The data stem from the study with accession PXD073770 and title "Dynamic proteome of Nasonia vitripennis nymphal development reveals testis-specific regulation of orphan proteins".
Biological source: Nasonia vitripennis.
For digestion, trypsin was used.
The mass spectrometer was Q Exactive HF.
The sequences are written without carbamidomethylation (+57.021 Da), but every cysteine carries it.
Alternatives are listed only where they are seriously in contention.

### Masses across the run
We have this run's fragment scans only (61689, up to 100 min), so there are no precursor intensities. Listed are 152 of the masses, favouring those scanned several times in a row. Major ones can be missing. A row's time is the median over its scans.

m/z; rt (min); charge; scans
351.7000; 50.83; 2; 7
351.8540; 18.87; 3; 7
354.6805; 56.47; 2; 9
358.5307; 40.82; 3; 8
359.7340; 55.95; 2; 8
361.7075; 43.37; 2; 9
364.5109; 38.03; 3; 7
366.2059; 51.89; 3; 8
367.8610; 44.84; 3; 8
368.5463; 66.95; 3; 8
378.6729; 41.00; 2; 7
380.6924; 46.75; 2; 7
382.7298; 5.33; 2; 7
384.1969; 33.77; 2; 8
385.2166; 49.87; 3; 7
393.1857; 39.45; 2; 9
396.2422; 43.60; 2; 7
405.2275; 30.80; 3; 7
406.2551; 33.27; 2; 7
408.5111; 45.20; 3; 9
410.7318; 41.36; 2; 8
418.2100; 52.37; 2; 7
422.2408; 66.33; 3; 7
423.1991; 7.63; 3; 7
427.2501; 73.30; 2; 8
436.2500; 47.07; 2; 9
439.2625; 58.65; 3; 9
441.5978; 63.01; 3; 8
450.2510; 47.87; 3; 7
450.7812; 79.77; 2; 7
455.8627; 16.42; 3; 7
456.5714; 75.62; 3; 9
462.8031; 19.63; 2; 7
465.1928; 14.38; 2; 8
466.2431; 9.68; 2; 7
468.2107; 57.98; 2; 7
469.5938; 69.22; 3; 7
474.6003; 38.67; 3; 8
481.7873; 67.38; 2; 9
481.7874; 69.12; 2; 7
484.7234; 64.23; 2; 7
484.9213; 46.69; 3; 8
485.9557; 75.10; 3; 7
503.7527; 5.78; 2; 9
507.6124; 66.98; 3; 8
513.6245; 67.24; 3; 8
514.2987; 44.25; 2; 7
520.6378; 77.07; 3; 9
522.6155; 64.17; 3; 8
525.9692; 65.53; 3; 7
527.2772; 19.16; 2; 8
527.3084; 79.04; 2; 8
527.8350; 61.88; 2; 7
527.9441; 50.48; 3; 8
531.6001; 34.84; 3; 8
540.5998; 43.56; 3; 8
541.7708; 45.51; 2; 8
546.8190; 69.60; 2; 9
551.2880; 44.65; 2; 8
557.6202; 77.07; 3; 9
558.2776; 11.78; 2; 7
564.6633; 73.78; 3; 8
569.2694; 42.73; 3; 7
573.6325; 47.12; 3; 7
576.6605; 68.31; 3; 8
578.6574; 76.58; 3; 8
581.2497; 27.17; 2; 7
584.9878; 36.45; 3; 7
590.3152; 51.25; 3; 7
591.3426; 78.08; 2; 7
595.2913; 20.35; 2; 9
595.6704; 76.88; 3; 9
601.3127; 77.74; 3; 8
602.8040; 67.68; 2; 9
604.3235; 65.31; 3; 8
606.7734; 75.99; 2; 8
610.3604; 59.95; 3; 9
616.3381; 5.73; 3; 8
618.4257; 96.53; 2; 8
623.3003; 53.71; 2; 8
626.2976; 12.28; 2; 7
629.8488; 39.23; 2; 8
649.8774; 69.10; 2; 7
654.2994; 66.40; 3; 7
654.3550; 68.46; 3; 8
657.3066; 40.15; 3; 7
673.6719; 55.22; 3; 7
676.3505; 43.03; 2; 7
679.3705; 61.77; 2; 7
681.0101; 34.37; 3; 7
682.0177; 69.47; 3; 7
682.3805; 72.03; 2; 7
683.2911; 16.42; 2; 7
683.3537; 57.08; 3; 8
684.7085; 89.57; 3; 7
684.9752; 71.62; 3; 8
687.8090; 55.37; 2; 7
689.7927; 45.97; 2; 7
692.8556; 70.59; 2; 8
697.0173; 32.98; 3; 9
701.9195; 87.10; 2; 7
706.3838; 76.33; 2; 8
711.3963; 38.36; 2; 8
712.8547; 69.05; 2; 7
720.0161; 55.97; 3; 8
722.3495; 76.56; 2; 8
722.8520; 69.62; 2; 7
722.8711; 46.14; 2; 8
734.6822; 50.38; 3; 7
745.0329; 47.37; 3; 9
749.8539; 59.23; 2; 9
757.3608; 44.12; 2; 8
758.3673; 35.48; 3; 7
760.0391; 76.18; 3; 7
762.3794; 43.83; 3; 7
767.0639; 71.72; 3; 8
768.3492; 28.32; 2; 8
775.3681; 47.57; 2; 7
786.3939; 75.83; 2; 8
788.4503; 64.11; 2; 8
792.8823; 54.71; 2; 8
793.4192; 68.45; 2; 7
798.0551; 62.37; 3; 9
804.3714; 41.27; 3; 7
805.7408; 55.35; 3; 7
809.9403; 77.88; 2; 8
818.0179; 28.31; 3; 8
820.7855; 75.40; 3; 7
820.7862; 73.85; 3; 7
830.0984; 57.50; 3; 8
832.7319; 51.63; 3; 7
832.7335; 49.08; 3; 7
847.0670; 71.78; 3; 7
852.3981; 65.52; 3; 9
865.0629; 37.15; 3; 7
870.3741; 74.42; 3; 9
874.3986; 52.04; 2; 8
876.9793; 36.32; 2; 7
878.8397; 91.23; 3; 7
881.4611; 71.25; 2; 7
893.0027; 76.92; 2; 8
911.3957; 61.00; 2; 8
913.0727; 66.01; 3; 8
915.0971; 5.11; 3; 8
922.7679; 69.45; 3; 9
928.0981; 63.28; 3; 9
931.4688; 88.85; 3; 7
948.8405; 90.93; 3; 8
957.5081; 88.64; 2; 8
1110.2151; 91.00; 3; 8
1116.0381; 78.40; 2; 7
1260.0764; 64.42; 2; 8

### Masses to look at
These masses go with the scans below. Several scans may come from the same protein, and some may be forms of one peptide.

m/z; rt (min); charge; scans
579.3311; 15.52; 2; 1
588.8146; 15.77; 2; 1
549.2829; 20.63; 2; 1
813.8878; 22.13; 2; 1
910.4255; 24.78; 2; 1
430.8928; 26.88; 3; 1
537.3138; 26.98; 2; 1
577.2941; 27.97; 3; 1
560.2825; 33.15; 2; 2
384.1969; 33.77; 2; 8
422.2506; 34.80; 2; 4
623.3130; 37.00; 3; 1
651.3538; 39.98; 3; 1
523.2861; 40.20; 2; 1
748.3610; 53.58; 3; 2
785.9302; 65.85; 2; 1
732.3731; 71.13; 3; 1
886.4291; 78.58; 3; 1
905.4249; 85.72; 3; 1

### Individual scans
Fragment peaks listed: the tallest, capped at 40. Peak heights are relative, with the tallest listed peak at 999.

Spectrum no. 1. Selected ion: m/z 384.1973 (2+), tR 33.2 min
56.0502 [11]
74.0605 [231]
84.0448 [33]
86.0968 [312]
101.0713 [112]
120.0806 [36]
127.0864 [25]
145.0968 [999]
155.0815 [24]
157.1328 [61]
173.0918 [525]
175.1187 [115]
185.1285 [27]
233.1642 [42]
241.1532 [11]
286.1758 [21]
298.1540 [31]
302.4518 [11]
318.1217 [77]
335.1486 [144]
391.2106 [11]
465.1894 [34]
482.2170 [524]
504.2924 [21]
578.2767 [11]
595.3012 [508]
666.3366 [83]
Ion assignments: 482.22 [y4] | 595.30 [y5 +I] | 298.15 [y5(2+)] | 173.09 [b2 +AT] | 286.18 [b3 +I] | 465.19 [y4-17] | 578.28 [y5-17] | 155.08 [b2-18] | 145.10 [a2] | 86.10 [immonium L/I]
Putative peptide: ATIGDYK 0.30
Source protein: WD repeat-containing protein 52 (A0A7M7IQH1), if the peptide is right

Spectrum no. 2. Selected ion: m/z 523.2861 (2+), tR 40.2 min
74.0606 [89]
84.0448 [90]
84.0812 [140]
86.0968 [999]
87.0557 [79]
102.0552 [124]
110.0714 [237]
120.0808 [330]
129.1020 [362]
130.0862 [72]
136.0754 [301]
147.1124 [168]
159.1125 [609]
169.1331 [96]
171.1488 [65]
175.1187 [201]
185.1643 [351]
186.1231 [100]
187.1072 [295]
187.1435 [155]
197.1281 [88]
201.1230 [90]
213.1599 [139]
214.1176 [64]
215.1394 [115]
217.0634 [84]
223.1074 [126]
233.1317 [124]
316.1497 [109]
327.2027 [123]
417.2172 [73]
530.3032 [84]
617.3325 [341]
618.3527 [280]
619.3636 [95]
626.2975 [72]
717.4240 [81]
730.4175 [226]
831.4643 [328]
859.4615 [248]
Ion assignments: 175.12 [y1 +R] | 417.22 [y3 +NQ] | 530.30 [y4 +L] | 617.33 [y5 +S] | 730.42 [y6 +L] | 859.46 [y7 +E] | 187.11 [b2 +SV] | 316.15 [b3 +E] | 159.11 [a2] | 201.12 [int(LS)] | 84.04 [immonium E-18] | 86.10 [immonium L/I] | 87.06 [immonium N] | 102.06 [immonium E]
Putative peptide: SVELSLNQR 0.99
Source protein: Laminin subunit beta-2 (100123956, A0A7M7H7N2)

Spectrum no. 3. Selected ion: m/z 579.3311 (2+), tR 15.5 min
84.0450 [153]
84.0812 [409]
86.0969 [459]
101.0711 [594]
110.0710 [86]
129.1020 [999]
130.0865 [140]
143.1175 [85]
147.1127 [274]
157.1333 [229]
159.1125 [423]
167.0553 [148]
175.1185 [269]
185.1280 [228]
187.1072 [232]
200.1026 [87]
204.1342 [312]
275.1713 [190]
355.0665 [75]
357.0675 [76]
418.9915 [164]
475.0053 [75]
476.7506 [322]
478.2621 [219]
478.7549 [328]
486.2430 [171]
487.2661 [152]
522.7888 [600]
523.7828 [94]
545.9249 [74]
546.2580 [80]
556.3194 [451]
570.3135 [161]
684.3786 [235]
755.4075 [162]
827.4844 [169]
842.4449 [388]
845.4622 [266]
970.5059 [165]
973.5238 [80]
Ion assignments: 147.11 [y1 +K] | 204.13 [y2 +G] | 275.17 [y3 +A] | 845.46 [y8] | 973.52 [y9 +Q] | 487.27 [y9(2+)] | 522.79 [y10(2+) +A] | 185.13 [b2 +IA] | 570.31 [b5 +QEK] | 129.10 [y1-18] | 130.09 [y1-17] | 187.11 [y2-17] | 478.26 [y9-18(2+)] | 478.75 [y9-17(2+)] | 157.13 [a2] | 84.05 [immonium E-18] | 84.08 [immonium K-17] | 86.10 [immonium L/I] | 101.07 [immonium Q]
Putative peptide: IAQEKEALAGK 0.99
Source protein: Laminin subunit beta-2 (100123956, A0A7M7H7N2)
Further peaks fit a co-eluting peptide: SVQSAQGPVQR [z=2] - 175.12 [y1] | 556.32 [y5] | 684.38 [y6] | 842.44 [y8] | 970.51 [y9]

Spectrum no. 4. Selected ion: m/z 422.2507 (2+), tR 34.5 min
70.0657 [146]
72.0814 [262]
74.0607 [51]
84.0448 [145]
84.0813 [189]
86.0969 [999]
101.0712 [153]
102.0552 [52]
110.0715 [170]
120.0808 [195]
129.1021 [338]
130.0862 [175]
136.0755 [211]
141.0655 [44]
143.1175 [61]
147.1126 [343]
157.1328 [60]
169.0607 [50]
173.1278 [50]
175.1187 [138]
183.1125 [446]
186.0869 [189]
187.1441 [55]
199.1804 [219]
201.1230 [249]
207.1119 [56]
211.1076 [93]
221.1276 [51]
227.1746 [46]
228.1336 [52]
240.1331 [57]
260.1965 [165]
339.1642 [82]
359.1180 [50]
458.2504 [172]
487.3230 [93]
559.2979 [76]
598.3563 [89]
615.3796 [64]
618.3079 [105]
Ion assignments: 147.11 [y1 +K] | 260.20 [y2 +L] | 487.32 [y4 +NL] | 615.38 [y5 +Q] | 129.10 [y1-18] | 130.09 [y1-17] | 598.36 [y5-17] | 211.11 [b2-18] | 339.16 [b3-18] | 102.06 [a1] | 201.12 [a2] | 199.18 [int(LL-28)] | 227.17 [int(LL)] | 228.13 [int(VQ)] | 72.08 [immonium V] | 84.04 [immonium E-18] | 84.08 [immonium K-17] | 86.10 [immonium L/I] | 101.07 [immonium Q]
Putative peptide: EVQNLLK 0.98
Source protein: Laminin subunit beta-2 (100123956, A0A7M7H7N2)

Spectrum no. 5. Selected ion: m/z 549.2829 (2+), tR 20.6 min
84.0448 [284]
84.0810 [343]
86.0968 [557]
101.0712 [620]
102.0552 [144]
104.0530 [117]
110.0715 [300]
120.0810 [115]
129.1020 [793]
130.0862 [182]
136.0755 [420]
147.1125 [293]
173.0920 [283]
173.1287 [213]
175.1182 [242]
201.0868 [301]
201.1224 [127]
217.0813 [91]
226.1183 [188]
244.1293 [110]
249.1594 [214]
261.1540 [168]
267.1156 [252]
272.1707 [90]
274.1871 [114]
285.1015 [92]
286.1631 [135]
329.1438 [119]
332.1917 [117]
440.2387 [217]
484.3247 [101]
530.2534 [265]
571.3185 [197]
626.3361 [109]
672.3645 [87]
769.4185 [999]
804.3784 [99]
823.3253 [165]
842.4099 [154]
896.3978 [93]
Ion assignments: 175.12 [y1 +R] | 274.19 [y2 +V] | 571.32 [y5 +PAE] | 286.16 [y5(2+)] | 672.36 [y6 +T] | 769.42 [y7 +P] | 201.09 [b2 +AE] | 329.14 [b3 +Q] | 440.24 [y8-18(2+)] | 173.09 [a2] | 84.04 [immonium E-18] | 101.07 [immonium Q] | 102.06 [immonium E]
Putative peptide: AEQPTPAEVR 0.99
Source protein: Laminin subunit beta-2 (100123956, A0A7M7H7N2)

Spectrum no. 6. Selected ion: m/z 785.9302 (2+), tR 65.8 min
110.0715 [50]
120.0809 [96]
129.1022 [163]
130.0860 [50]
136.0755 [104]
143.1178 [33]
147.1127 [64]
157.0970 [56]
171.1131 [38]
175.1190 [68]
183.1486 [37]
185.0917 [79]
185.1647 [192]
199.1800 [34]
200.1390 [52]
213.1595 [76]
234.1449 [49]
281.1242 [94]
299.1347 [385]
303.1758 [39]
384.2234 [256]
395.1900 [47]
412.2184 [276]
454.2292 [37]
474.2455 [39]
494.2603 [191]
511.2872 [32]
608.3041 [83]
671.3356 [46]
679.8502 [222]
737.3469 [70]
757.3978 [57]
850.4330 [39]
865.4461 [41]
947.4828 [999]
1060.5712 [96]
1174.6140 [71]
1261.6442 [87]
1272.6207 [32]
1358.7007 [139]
Ion assignments: 147.11 [y1 +K] | 234.14 [y2 +S] | 494.26 [y4 +PY] | 608.30 [y5 +N] | 737.35 [y6 +E] | 850.43 [y7 +I] | 947.48 [y8 +P] | 474.25 [y8(2+)] | 1060.57 [y9 +L] | 1174.61 [y10 +N] | 1261.64 [y11 +S] | 1358.70 [y12 +P] | 679.85 [y12(2+)] | 213.16 [b2 +VL] | 511.29 [b5 +PSN] | 129.10 [y1-18] | 130.09 [y1-17] | 671.34 [y12-17(2+)] | 185.16 [a2] | 157.10 [int(PS-28)] | 185.09 [int(PS)] | 281.12 [int(PSN-18)] | 299.13 [int(PSN)] | 412.22 [int(LPSN)] | 454.23 [int(PIEN)] | 136.08 [immonium Y]
Putative peptide: VLPSNLPIENPYSK 0.99
Source protein: Laminin subunit beta-2 (100123956, A0A7M7H7N2)

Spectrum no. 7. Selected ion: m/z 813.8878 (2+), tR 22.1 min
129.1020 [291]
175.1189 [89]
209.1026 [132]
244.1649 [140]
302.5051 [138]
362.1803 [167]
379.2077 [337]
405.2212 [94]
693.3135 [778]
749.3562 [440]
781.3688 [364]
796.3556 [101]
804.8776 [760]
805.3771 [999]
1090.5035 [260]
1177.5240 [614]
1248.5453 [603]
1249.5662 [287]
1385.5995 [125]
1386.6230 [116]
Ion assignments: 175.12 [y1 +R] | 1090.50 [y10] | 1177.52 [y11 +S] | 693.31 [y13(2+) +HA] | 379.21 [b3 +QLH] | 362.18 [b3-17] | 804.88 [parent-18(2+)] | 805.38 [parent-17(2+)] | 209.10 [int(HA)]
Putative peptide: QLHASSTCGLNGPER 0.90
Source protein: Laminin subunit beta-2 (100123956, A0A7M7H7N2)

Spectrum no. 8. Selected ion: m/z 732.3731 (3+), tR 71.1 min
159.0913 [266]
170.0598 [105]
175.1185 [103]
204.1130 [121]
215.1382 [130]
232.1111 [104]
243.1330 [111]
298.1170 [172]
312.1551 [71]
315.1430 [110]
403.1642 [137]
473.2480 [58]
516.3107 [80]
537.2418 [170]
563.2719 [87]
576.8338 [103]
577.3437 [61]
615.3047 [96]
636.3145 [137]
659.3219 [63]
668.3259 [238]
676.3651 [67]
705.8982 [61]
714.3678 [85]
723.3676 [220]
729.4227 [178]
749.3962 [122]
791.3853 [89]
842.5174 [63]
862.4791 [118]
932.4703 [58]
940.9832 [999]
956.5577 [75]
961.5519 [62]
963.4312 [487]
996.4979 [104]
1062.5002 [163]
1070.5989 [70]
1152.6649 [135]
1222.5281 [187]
Ion assignments: 175.12 [y1 +R] | 705.90 [y11(2+)] | 940.98 [y15(2+)] | 315.14 [b2 +WQ] | 932.47 [y15-17(2+)] | 996.50 [y16-17(2+)] | 298.12 [b2-17] | 159.09 [immonium W]
Putative peptide: WQPEEDRLWVQLPTNQR 0.60
Source protein: Laminin subunit beta-2 (100123956, A0A7M7H7N2), if the peptide is right
Further peaks fit a co-eluting peptide: IECVGDDIAWMR [z=2] - 243.13 [b2] | 403.16 [b3] | 563.27 [y4] | 791.39 [y6] | 963.43 [y8] | 1062.50 [y9] | 1222.53 [y10]

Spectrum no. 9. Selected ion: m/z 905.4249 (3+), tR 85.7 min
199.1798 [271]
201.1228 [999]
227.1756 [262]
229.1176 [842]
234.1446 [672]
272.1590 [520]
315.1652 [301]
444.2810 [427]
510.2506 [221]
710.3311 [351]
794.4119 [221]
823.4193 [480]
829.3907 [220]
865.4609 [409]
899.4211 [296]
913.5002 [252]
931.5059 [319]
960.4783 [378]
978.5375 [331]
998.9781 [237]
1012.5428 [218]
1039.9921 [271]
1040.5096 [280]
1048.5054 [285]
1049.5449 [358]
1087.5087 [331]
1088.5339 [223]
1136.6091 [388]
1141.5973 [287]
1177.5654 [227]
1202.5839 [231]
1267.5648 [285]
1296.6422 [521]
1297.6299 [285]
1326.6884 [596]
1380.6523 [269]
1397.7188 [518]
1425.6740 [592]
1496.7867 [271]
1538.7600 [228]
Ion assignments: 234.14 [y2 +SK] | 510.25 [y4 +FE] | 710.33 [y6 +AE] | 823.42 [y7 +L] | 960.48 [y8 +H] | 1088.53 [y9 +Q] | 1202.58 [y10 +N] | 998.98 [y17(2+)] | 1048.51 [y18(2+) +V] | 1177.57 [y20(2+) +EE] | 229.12 [b2 +DL] | 1267.56 [b11] | 1380.65 [b12 +L] | 1039.99 [y18-17(2+)] | 201.12 [a2] | 899.42 [parent-17(3+)]
Putative peptide: DLMEEVDHLNALMNQHLAEFESK at M+1 0.99
Source protein: Laminin subunit beta-2 (100123956, A0A7M7H7N2)

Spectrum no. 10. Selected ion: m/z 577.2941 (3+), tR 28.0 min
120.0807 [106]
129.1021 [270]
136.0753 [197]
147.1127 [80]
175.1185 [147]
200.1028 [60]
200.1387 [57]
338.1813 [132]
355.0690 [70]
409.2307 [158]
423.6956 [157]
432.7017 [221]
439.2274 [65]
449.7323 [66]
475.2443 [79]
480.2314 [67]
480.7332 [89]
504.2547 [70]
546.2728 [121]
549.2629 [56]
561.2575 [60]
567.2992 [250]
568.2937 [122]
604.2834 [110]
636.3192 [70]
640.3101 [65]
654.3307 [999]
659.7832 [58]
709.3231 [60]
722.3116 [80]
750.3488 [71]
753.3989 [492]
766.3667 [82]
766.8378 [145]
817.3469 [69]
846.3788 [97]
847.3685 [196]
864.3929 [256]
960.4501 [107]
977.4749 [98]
Ion assignments: 175.12 [y1 +R] | 409.23 [y3 +PH] | 567.30 [y5 +GT] | 654.33 [y6 +S] | 753.40 [y7 +V] | 750.35 [b6] | 864.39 [b7 +N] | 432.70 [b7(2+)] | 977.47 [b8 +I] | 636.32 [y6-18] | 604.28 [b5-17] | 846.38 [b7-18] | 847.37 [b7-17] | 423.70 [b7-18(2+)] | 960.45 [b8-17] | 480.23 [b8-18(2+)] | 480.73 [b8-17(2+)]
Putative peptide: QQHNIENIVSGTPHR 0.99
Source protein: Laminin subunit beta-2 (100123956, A0A7M7H7N2)

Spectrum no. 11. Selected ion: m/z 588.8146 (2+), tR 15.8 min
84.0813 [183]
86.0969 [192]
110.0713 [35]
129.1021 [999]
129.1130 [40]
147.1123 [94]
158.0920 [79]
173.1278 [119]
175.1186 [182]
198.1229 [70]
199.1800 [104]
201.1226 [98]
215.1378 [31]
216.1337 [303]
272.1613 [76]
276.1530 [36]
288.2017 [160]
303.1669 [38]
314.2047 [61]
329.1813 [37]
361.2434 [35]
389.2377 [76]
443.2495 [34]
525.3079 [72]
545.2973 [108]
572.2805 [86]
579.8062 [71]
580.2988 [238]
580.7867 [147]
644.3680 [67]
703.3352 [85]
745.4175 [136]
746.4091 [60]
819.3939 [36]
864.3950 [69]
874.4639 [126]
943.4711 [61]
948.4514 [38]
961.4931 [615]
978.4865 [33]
Ion assignments: 175.12 [y1 +R] | 288.20 [y2 +L] | 545.30 [y4 +QE] | 644.37 [y5 +V] | 745.42 [y6 +T] | 874.46 [y7 +E] | 961.49 [y8 +S] | 216.13 [b2 +SK] | 303.17 [b3 +S] | 158.09 [y1-17] | 943.47 [y8-18] | 198.12 [b2-18] | 579.81 [parent-18(2+)] | 580.30 [parent-17(2+)] | 173.13 [int(TV-28)] | 201.12 [int(TV)] | 329.18 [int(TVQ)] | 84.08 [immonium K-17] | 86.10 [immonium L/I] | 129.11 [immonium R]
Putative peptide: SKSETVQELR 0.99
Source protein: Translation initiation factor eIF2B subunit alpha (100113908, A0A7M7GFG2)

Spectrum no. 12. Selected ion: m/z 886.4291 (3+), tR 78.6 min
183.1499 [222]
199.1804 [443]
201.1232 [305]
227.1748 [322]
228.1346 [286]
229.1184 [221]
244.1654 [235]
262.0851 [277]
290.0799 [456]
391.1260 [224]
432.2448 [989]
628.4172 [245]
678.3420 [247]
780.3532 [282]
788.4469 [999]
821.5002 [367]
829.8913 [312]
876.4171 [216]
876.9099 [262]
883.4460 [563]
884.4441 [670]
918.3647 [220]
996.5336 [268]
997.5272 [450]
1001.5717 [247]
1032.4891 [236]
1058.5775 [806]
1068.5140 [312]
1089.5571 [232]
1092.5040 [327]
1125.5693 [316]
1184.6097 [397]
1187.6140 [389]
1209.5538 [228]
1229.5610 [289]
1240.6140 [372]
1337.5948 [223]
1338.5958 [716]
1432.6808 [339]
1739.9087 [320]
Ion assignments: 628.42 [y5] | 788.45 [y6 +C] | 1001.57 [y8 +NV] | 1058.58 [y9 +G] | 1187.61 [y10 +E] | 1739.91 [y15] | 1184.61 [y20(2+)] | 290.08 [b2 +CE] | 391.13 [b3 +T] | 918.36 [b7] | 1125.57 [y19-17(2+)] | 1240.61 [y21-17(2+)] | 262.09 [a2]
Putative peptide: CETQVYHPNIDLEGNVCLNILR 0.90
Source protein: E2 NEDD8-conjugating enzyme (A0A7M7T979)

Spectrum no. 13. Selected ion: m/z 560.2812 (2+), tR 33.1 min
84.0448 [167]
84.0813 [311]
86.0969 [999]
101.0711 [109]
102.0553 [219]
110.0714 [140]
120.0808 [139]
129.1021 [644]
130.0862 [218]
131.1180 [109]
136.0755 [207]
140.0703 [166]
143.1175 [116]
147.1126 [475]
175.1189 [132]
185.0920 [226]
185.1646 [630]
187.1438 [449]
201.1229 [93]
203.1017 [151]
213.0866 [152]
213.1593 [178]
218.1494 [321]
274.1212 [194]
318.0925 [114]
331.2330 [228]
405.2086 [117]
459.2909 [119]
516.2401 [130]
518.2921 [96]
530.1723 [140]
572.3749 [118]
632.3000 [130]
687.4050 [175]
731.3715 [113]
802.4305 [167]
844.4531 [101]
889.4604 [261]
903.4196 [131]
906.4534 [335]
Ion assignments: 147.11 [y1 +K] | 218.15 [y2 +A] | 331.23 [y3 +L] | 459.29 [y4 +Q] | 572.37 [y5 +L] | 687.41 [y6 +D] | 802.43 [y7 +D] | 889.46 [y8 +S] | 129.10 [y1-18] | 130.09 [y1-17] | 201.12 [y2-17] | 213.09 [b2-18] | 530.17 [b5-18] | 102.06 [a1] | 203.10 [a2] | 318.09 [int(SDD)] | 84.04 [immonium E-18] | 84.08 [immonium K-17] | 86.10 [immonium L/I] | 101.07 [immonium Q]
Putative peptide: ETSDDLQLAK 0.99
Source protein: Laminin subunit beta-2 (100123956, A0A7M7H7N2)

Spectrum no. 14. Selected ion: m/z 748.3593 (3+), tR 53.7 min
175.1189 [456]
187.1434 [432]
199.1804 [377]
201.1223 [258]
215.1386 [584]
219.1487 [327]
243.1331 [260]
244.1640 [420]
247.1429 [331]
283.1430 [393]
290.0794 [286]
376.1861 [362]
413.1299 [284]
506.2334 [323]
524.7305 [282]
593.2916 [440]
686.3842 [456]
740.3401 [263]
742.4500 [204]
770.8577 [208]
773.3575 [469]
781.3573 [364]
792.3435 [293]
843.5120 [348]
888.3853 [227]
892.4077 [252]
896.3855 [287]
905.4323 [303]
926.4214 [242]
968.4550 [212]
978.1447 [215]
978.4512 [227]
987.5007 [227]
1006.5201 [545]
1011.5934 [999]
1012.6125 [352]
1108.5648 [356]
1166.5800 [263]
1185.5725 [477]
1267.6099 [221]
Ion assignments: 175.12 [y1 +R] | 742.45 [y7] | 843.51 [y8 +T] | 1011.59 [y10 +PA]
Putative peptide: IHPCEQGSCYPATGNLLIGR 0.60
Source protein: Laminin subunit beta-2 (100123956, A0A7M7H7N2), if the peptide is right

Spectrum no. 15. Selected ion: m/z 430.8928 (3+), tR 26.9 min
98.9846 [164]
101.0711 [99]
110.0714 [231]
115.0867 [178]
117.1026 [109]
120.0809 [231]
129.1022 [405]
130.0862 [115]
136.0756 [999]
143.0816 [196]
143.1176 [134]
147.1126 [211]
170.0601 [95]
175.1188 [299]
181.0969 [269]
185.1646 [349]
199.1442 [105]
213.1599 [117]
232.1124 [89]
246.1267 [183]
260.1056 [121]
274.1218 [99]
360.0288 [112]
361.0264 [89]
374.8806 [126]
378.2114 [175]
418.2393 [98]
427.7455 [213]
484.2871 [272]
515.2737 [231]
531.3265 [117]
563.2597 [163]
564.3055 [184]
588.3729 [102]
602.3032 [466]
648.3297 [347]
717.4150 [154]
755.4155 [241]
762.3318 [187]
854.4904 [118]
Ion assignments: 175.12 [y1 +R] | 418.24 [y3 +KD] | 531.33 [y4 +L] | 755.42 [y6 +SH] | 378.21 [y6(2+)] | 854.49 [y7 +V] | 427.75 [y7(2+)] | 484.29 [y8(2+) +I] | 564.31 [y9(2+) +C] | 110.07 [immonium H] | 136.08 [immonium Y]
Putative peptide: YCIVSHLKDR 0.99
Source protein: Laminin subunit beta-2 (100123956, A0A7M7H7N2)

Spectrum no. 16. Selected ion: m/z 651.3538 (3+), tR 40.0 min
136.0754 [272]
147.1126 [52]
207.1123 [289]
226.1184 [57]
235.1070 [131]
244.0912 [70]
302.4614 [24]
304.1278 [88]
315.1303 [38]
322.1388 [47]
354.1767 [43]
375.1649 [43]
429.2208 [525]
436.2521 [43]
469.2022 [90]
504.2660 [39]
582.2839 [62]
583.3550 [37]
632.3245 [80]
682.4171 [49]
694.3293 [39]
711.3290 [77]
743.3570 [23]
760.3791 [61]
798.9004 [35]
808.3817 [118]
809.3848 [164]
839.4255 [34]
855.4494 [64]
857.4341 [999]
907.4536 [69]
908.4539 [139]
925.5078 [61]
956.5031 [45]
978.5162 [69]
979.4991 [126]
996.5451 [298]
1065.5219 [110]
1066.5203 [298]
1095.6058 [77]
Ion assignments: none made
Putative peptide: unidentified
A peptide near this m/z would explain some peaks: AYSAVNEEFAAK [z=2] - 147.11 [y1] | 235.11 [b2] | 322.14 [b3] | 436.25 [y4] | 808.38 [y7] | 907.45 [y8] | 1065.52 [y10]

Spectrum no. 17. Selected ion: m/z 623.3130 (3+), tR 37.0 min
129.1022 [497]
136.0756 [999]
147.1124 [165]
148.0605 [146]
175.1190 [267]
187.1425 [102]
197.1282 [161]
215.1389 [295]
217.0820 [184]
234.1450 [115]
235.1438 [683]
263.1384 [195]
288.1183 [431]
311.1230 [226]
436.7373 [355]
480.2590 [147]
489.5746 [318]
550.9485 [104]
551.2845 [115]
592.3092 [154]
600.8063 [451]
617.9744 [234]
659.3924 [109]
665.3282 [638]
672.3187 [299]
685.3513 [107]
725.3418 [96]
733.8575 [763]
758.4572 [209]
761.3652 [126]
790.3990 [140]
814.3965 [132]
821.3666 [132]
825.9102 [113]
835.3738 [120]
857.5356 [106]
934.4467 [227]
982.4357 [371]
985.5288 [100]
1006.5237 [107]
Ion assignments: 175.12 [y1 +R] | 436.74 [y7(2+)] | 600.81 [y11(2+)] | 665.33 [y12(2+) +E] | 733.86 [y13(2+) +H] | 790.40 [y14(2+) +L] | 825.91 [y15(2+) +A] | 550.95 [y15(3+)] | 217.08 [b2 +TD] | 288.12 [b3 +A] | 725.34 [y13-17(2+)] | 551.28 [y15(3+) M+1]
Putative peptide: TDALHEGAAELRENANR at M+1 0.90
Source protein: Laminin subunit beta-2 (100123956, A0A7M7H7N2)

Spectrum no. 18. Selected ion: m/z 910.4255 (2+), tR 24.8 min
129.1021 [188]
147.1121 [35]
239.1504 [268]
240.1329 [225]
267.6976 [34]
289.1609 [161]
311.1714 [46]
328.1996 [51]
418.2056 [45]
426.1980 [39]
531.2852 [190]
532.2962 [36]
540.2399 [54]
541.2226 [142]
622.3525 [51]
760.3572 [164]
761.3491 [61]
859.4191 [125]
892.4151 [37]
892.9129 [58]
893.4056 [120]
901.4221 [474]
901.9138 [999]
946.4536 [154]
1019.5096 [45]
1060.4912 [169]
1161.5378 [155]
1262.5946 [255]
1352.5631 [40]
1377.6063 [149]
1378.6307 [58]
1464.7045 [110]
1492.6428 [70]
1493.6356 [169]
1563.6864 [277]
Ion assignments: 289.16 [y2 +NR] | 418.21 [y3 +E] | 531.29 [y4 +L] | 859.42 [y7 +VND] | 946.45 [y8 +S] | 1161.54 [y10 +TN] | 1262.59 [y11 +T] | 1377.61 [y12 +D] | 1492.64 [y13 +D] | 1563.69 [y14 +A] | 328.20 [b3 +QKA] | 760.36 [b7] | 1060.49 [b10 +NSV] | 239.15 [b2-18] | 240.13 [b2-17] | 311.17 [b3-17] | 426.20 [b4-17] | 540.24 [b5-18] | 541.22 [b5-17] | 901.42 [parent-18(2+)] | 901.91 [parent-17(2+)]
Putative peptide: QKADDTTNSVNDLENR 0.99
Source protein: Laminin subunit beta-2 (100123956, A0A7M7H7N2)

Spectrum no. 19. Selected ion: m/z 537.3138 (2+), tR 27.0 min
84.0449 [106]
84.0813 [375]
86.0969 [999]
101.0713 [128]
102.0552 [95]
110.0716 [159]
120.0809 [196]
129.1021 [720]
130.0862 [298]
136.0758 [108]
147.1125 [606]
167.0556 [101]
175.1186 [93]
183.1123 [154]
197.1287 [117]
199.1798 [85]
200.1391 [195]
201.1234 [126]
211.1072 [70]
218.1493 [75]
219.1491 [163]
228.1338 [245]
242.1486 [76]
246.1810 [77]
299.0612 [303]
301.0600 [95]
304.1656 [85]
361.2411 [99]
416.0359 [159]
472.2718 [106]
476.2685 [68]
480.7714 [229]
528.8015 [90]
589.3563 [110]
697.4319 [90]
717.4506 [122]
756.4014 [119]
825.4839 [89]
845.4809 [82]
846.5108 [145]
Ion assignments: 147.11 [y1 +K] | 361.24 [y3 +TL] | 476.27 [y4 +D] | 589.36 [y5 +L] | 717.45 [y6 +K] | 480.77 [y8(2+) +NE] | 228.13 [b2 +LN] | 129.10 [y1-18] | 130.09 [y1-17] | 211.11 [b2-17] | 200.14 [a2] | 528.80 [parent-17(2+)] | 84.04 [immonium E-18] | 84.08 [immonium K-17] | 86.10 [immonium L/I] | 102.06 [immonium E]
Putative peptide: LNEKLDTLK 0.99
Source protein: Laminin subunit beta-2 (100123956, A0A7M7H7N2)

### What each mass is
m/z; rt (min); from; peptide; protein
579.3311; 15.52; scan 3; IAQEKEALAGK; Laminin subunit beta-2 (A0A7M7H7N2)
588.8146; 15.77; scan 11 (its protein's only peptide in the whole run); SKSETVQELR; Translation initiation factor eIF2B subunit alpha (A0A7M7GFG2) (rests on one peptide)
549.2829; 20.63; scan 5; AEQPTPAEVR; Laminin subunit beta-2 (A0A7M7H7N2)
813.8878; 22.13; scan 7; QLHASSTCGLNGPER; Laminin subunit beta-2 (A0A7M7H7N2)
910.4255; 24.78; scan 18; QKADDTTNSVNDLENR; Laminin subunit beta-2 (A0A7M7H7N2)
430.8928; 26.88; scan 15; YCIVSHLKDR; Laminin subunit beta-2 (A0A7M7H7N2)
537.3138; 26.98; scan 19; LNEKLDTLK; Laminin subunit beta-2 (A0A7M7H7N2)
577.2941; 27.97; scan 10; QQHNIENIVSGTPHR; Laminin subunit beta-2 (A0A7M7H7N2)
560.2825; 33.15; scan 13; ETSDDLQLAK; Laminin subunit beta-2 (A0A7M7H7N2)
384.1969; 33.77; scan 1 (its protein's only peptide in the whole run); ATIGDYK (only a guess); WD repeat-containing protein 52 (A0A7M7IQH1), if the peptide is right (rests on one peptide)
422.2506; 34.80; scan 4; EVQNLLK; Laminin subunit beta-2 (A0A7M7H7N2)
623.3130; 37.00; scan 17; TDALHEGAAELRENANR at M+1; Laminin subunit beta-2 (A0A7M7H7N2)
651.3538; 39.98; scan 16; unassigned; -
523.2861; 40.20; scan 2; SVELSLNQR; Laminin subunit beta-2 (A0A7M7H7N2)
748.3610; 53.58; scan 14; IHPCEQGSCYPATGNLLIGR (uncertain); Laminin subunit beta-2 (A0A7M7H7N2), if the peptide is right
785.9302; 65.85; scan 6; VLPSNLPIENPYSK; Laminin subunit beta-2 (A0A7M7H7N2)
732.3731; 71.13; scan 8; WQPEEDRLWVQLPTNQR (uncertain); Laminin subunit beta-2 (A0A7M7H7N2), if the peptide is right
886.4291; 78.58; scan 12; CETQVYHPNIDLEGNVCLNILR; E2 NEDD8-conjugating enzyme (A0A7M7T979)
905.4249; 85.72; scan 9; DLMEEVDHLNALMNQHLAEFESK at M+1; Laminin subunit beta-2 (A0A7M7H7N2)

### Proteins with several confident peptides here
- Scans 2, 3, 4, 5, 6, 7, 9, 10, 13, 15, 17, 18 and 19: 13 peptides of Laminin subunit beta-2 (100123956, A0A7M7H7N2). These scans cover residues 90-114, 127-141, 241-261, 1320-1336, 1405-1413, 1532-1541, 1582-1591, 1603-1613, 1658-1673, 1719-1727 and 1775-1797 of its 1804 residues. Scans 8 and 14 may belong here too.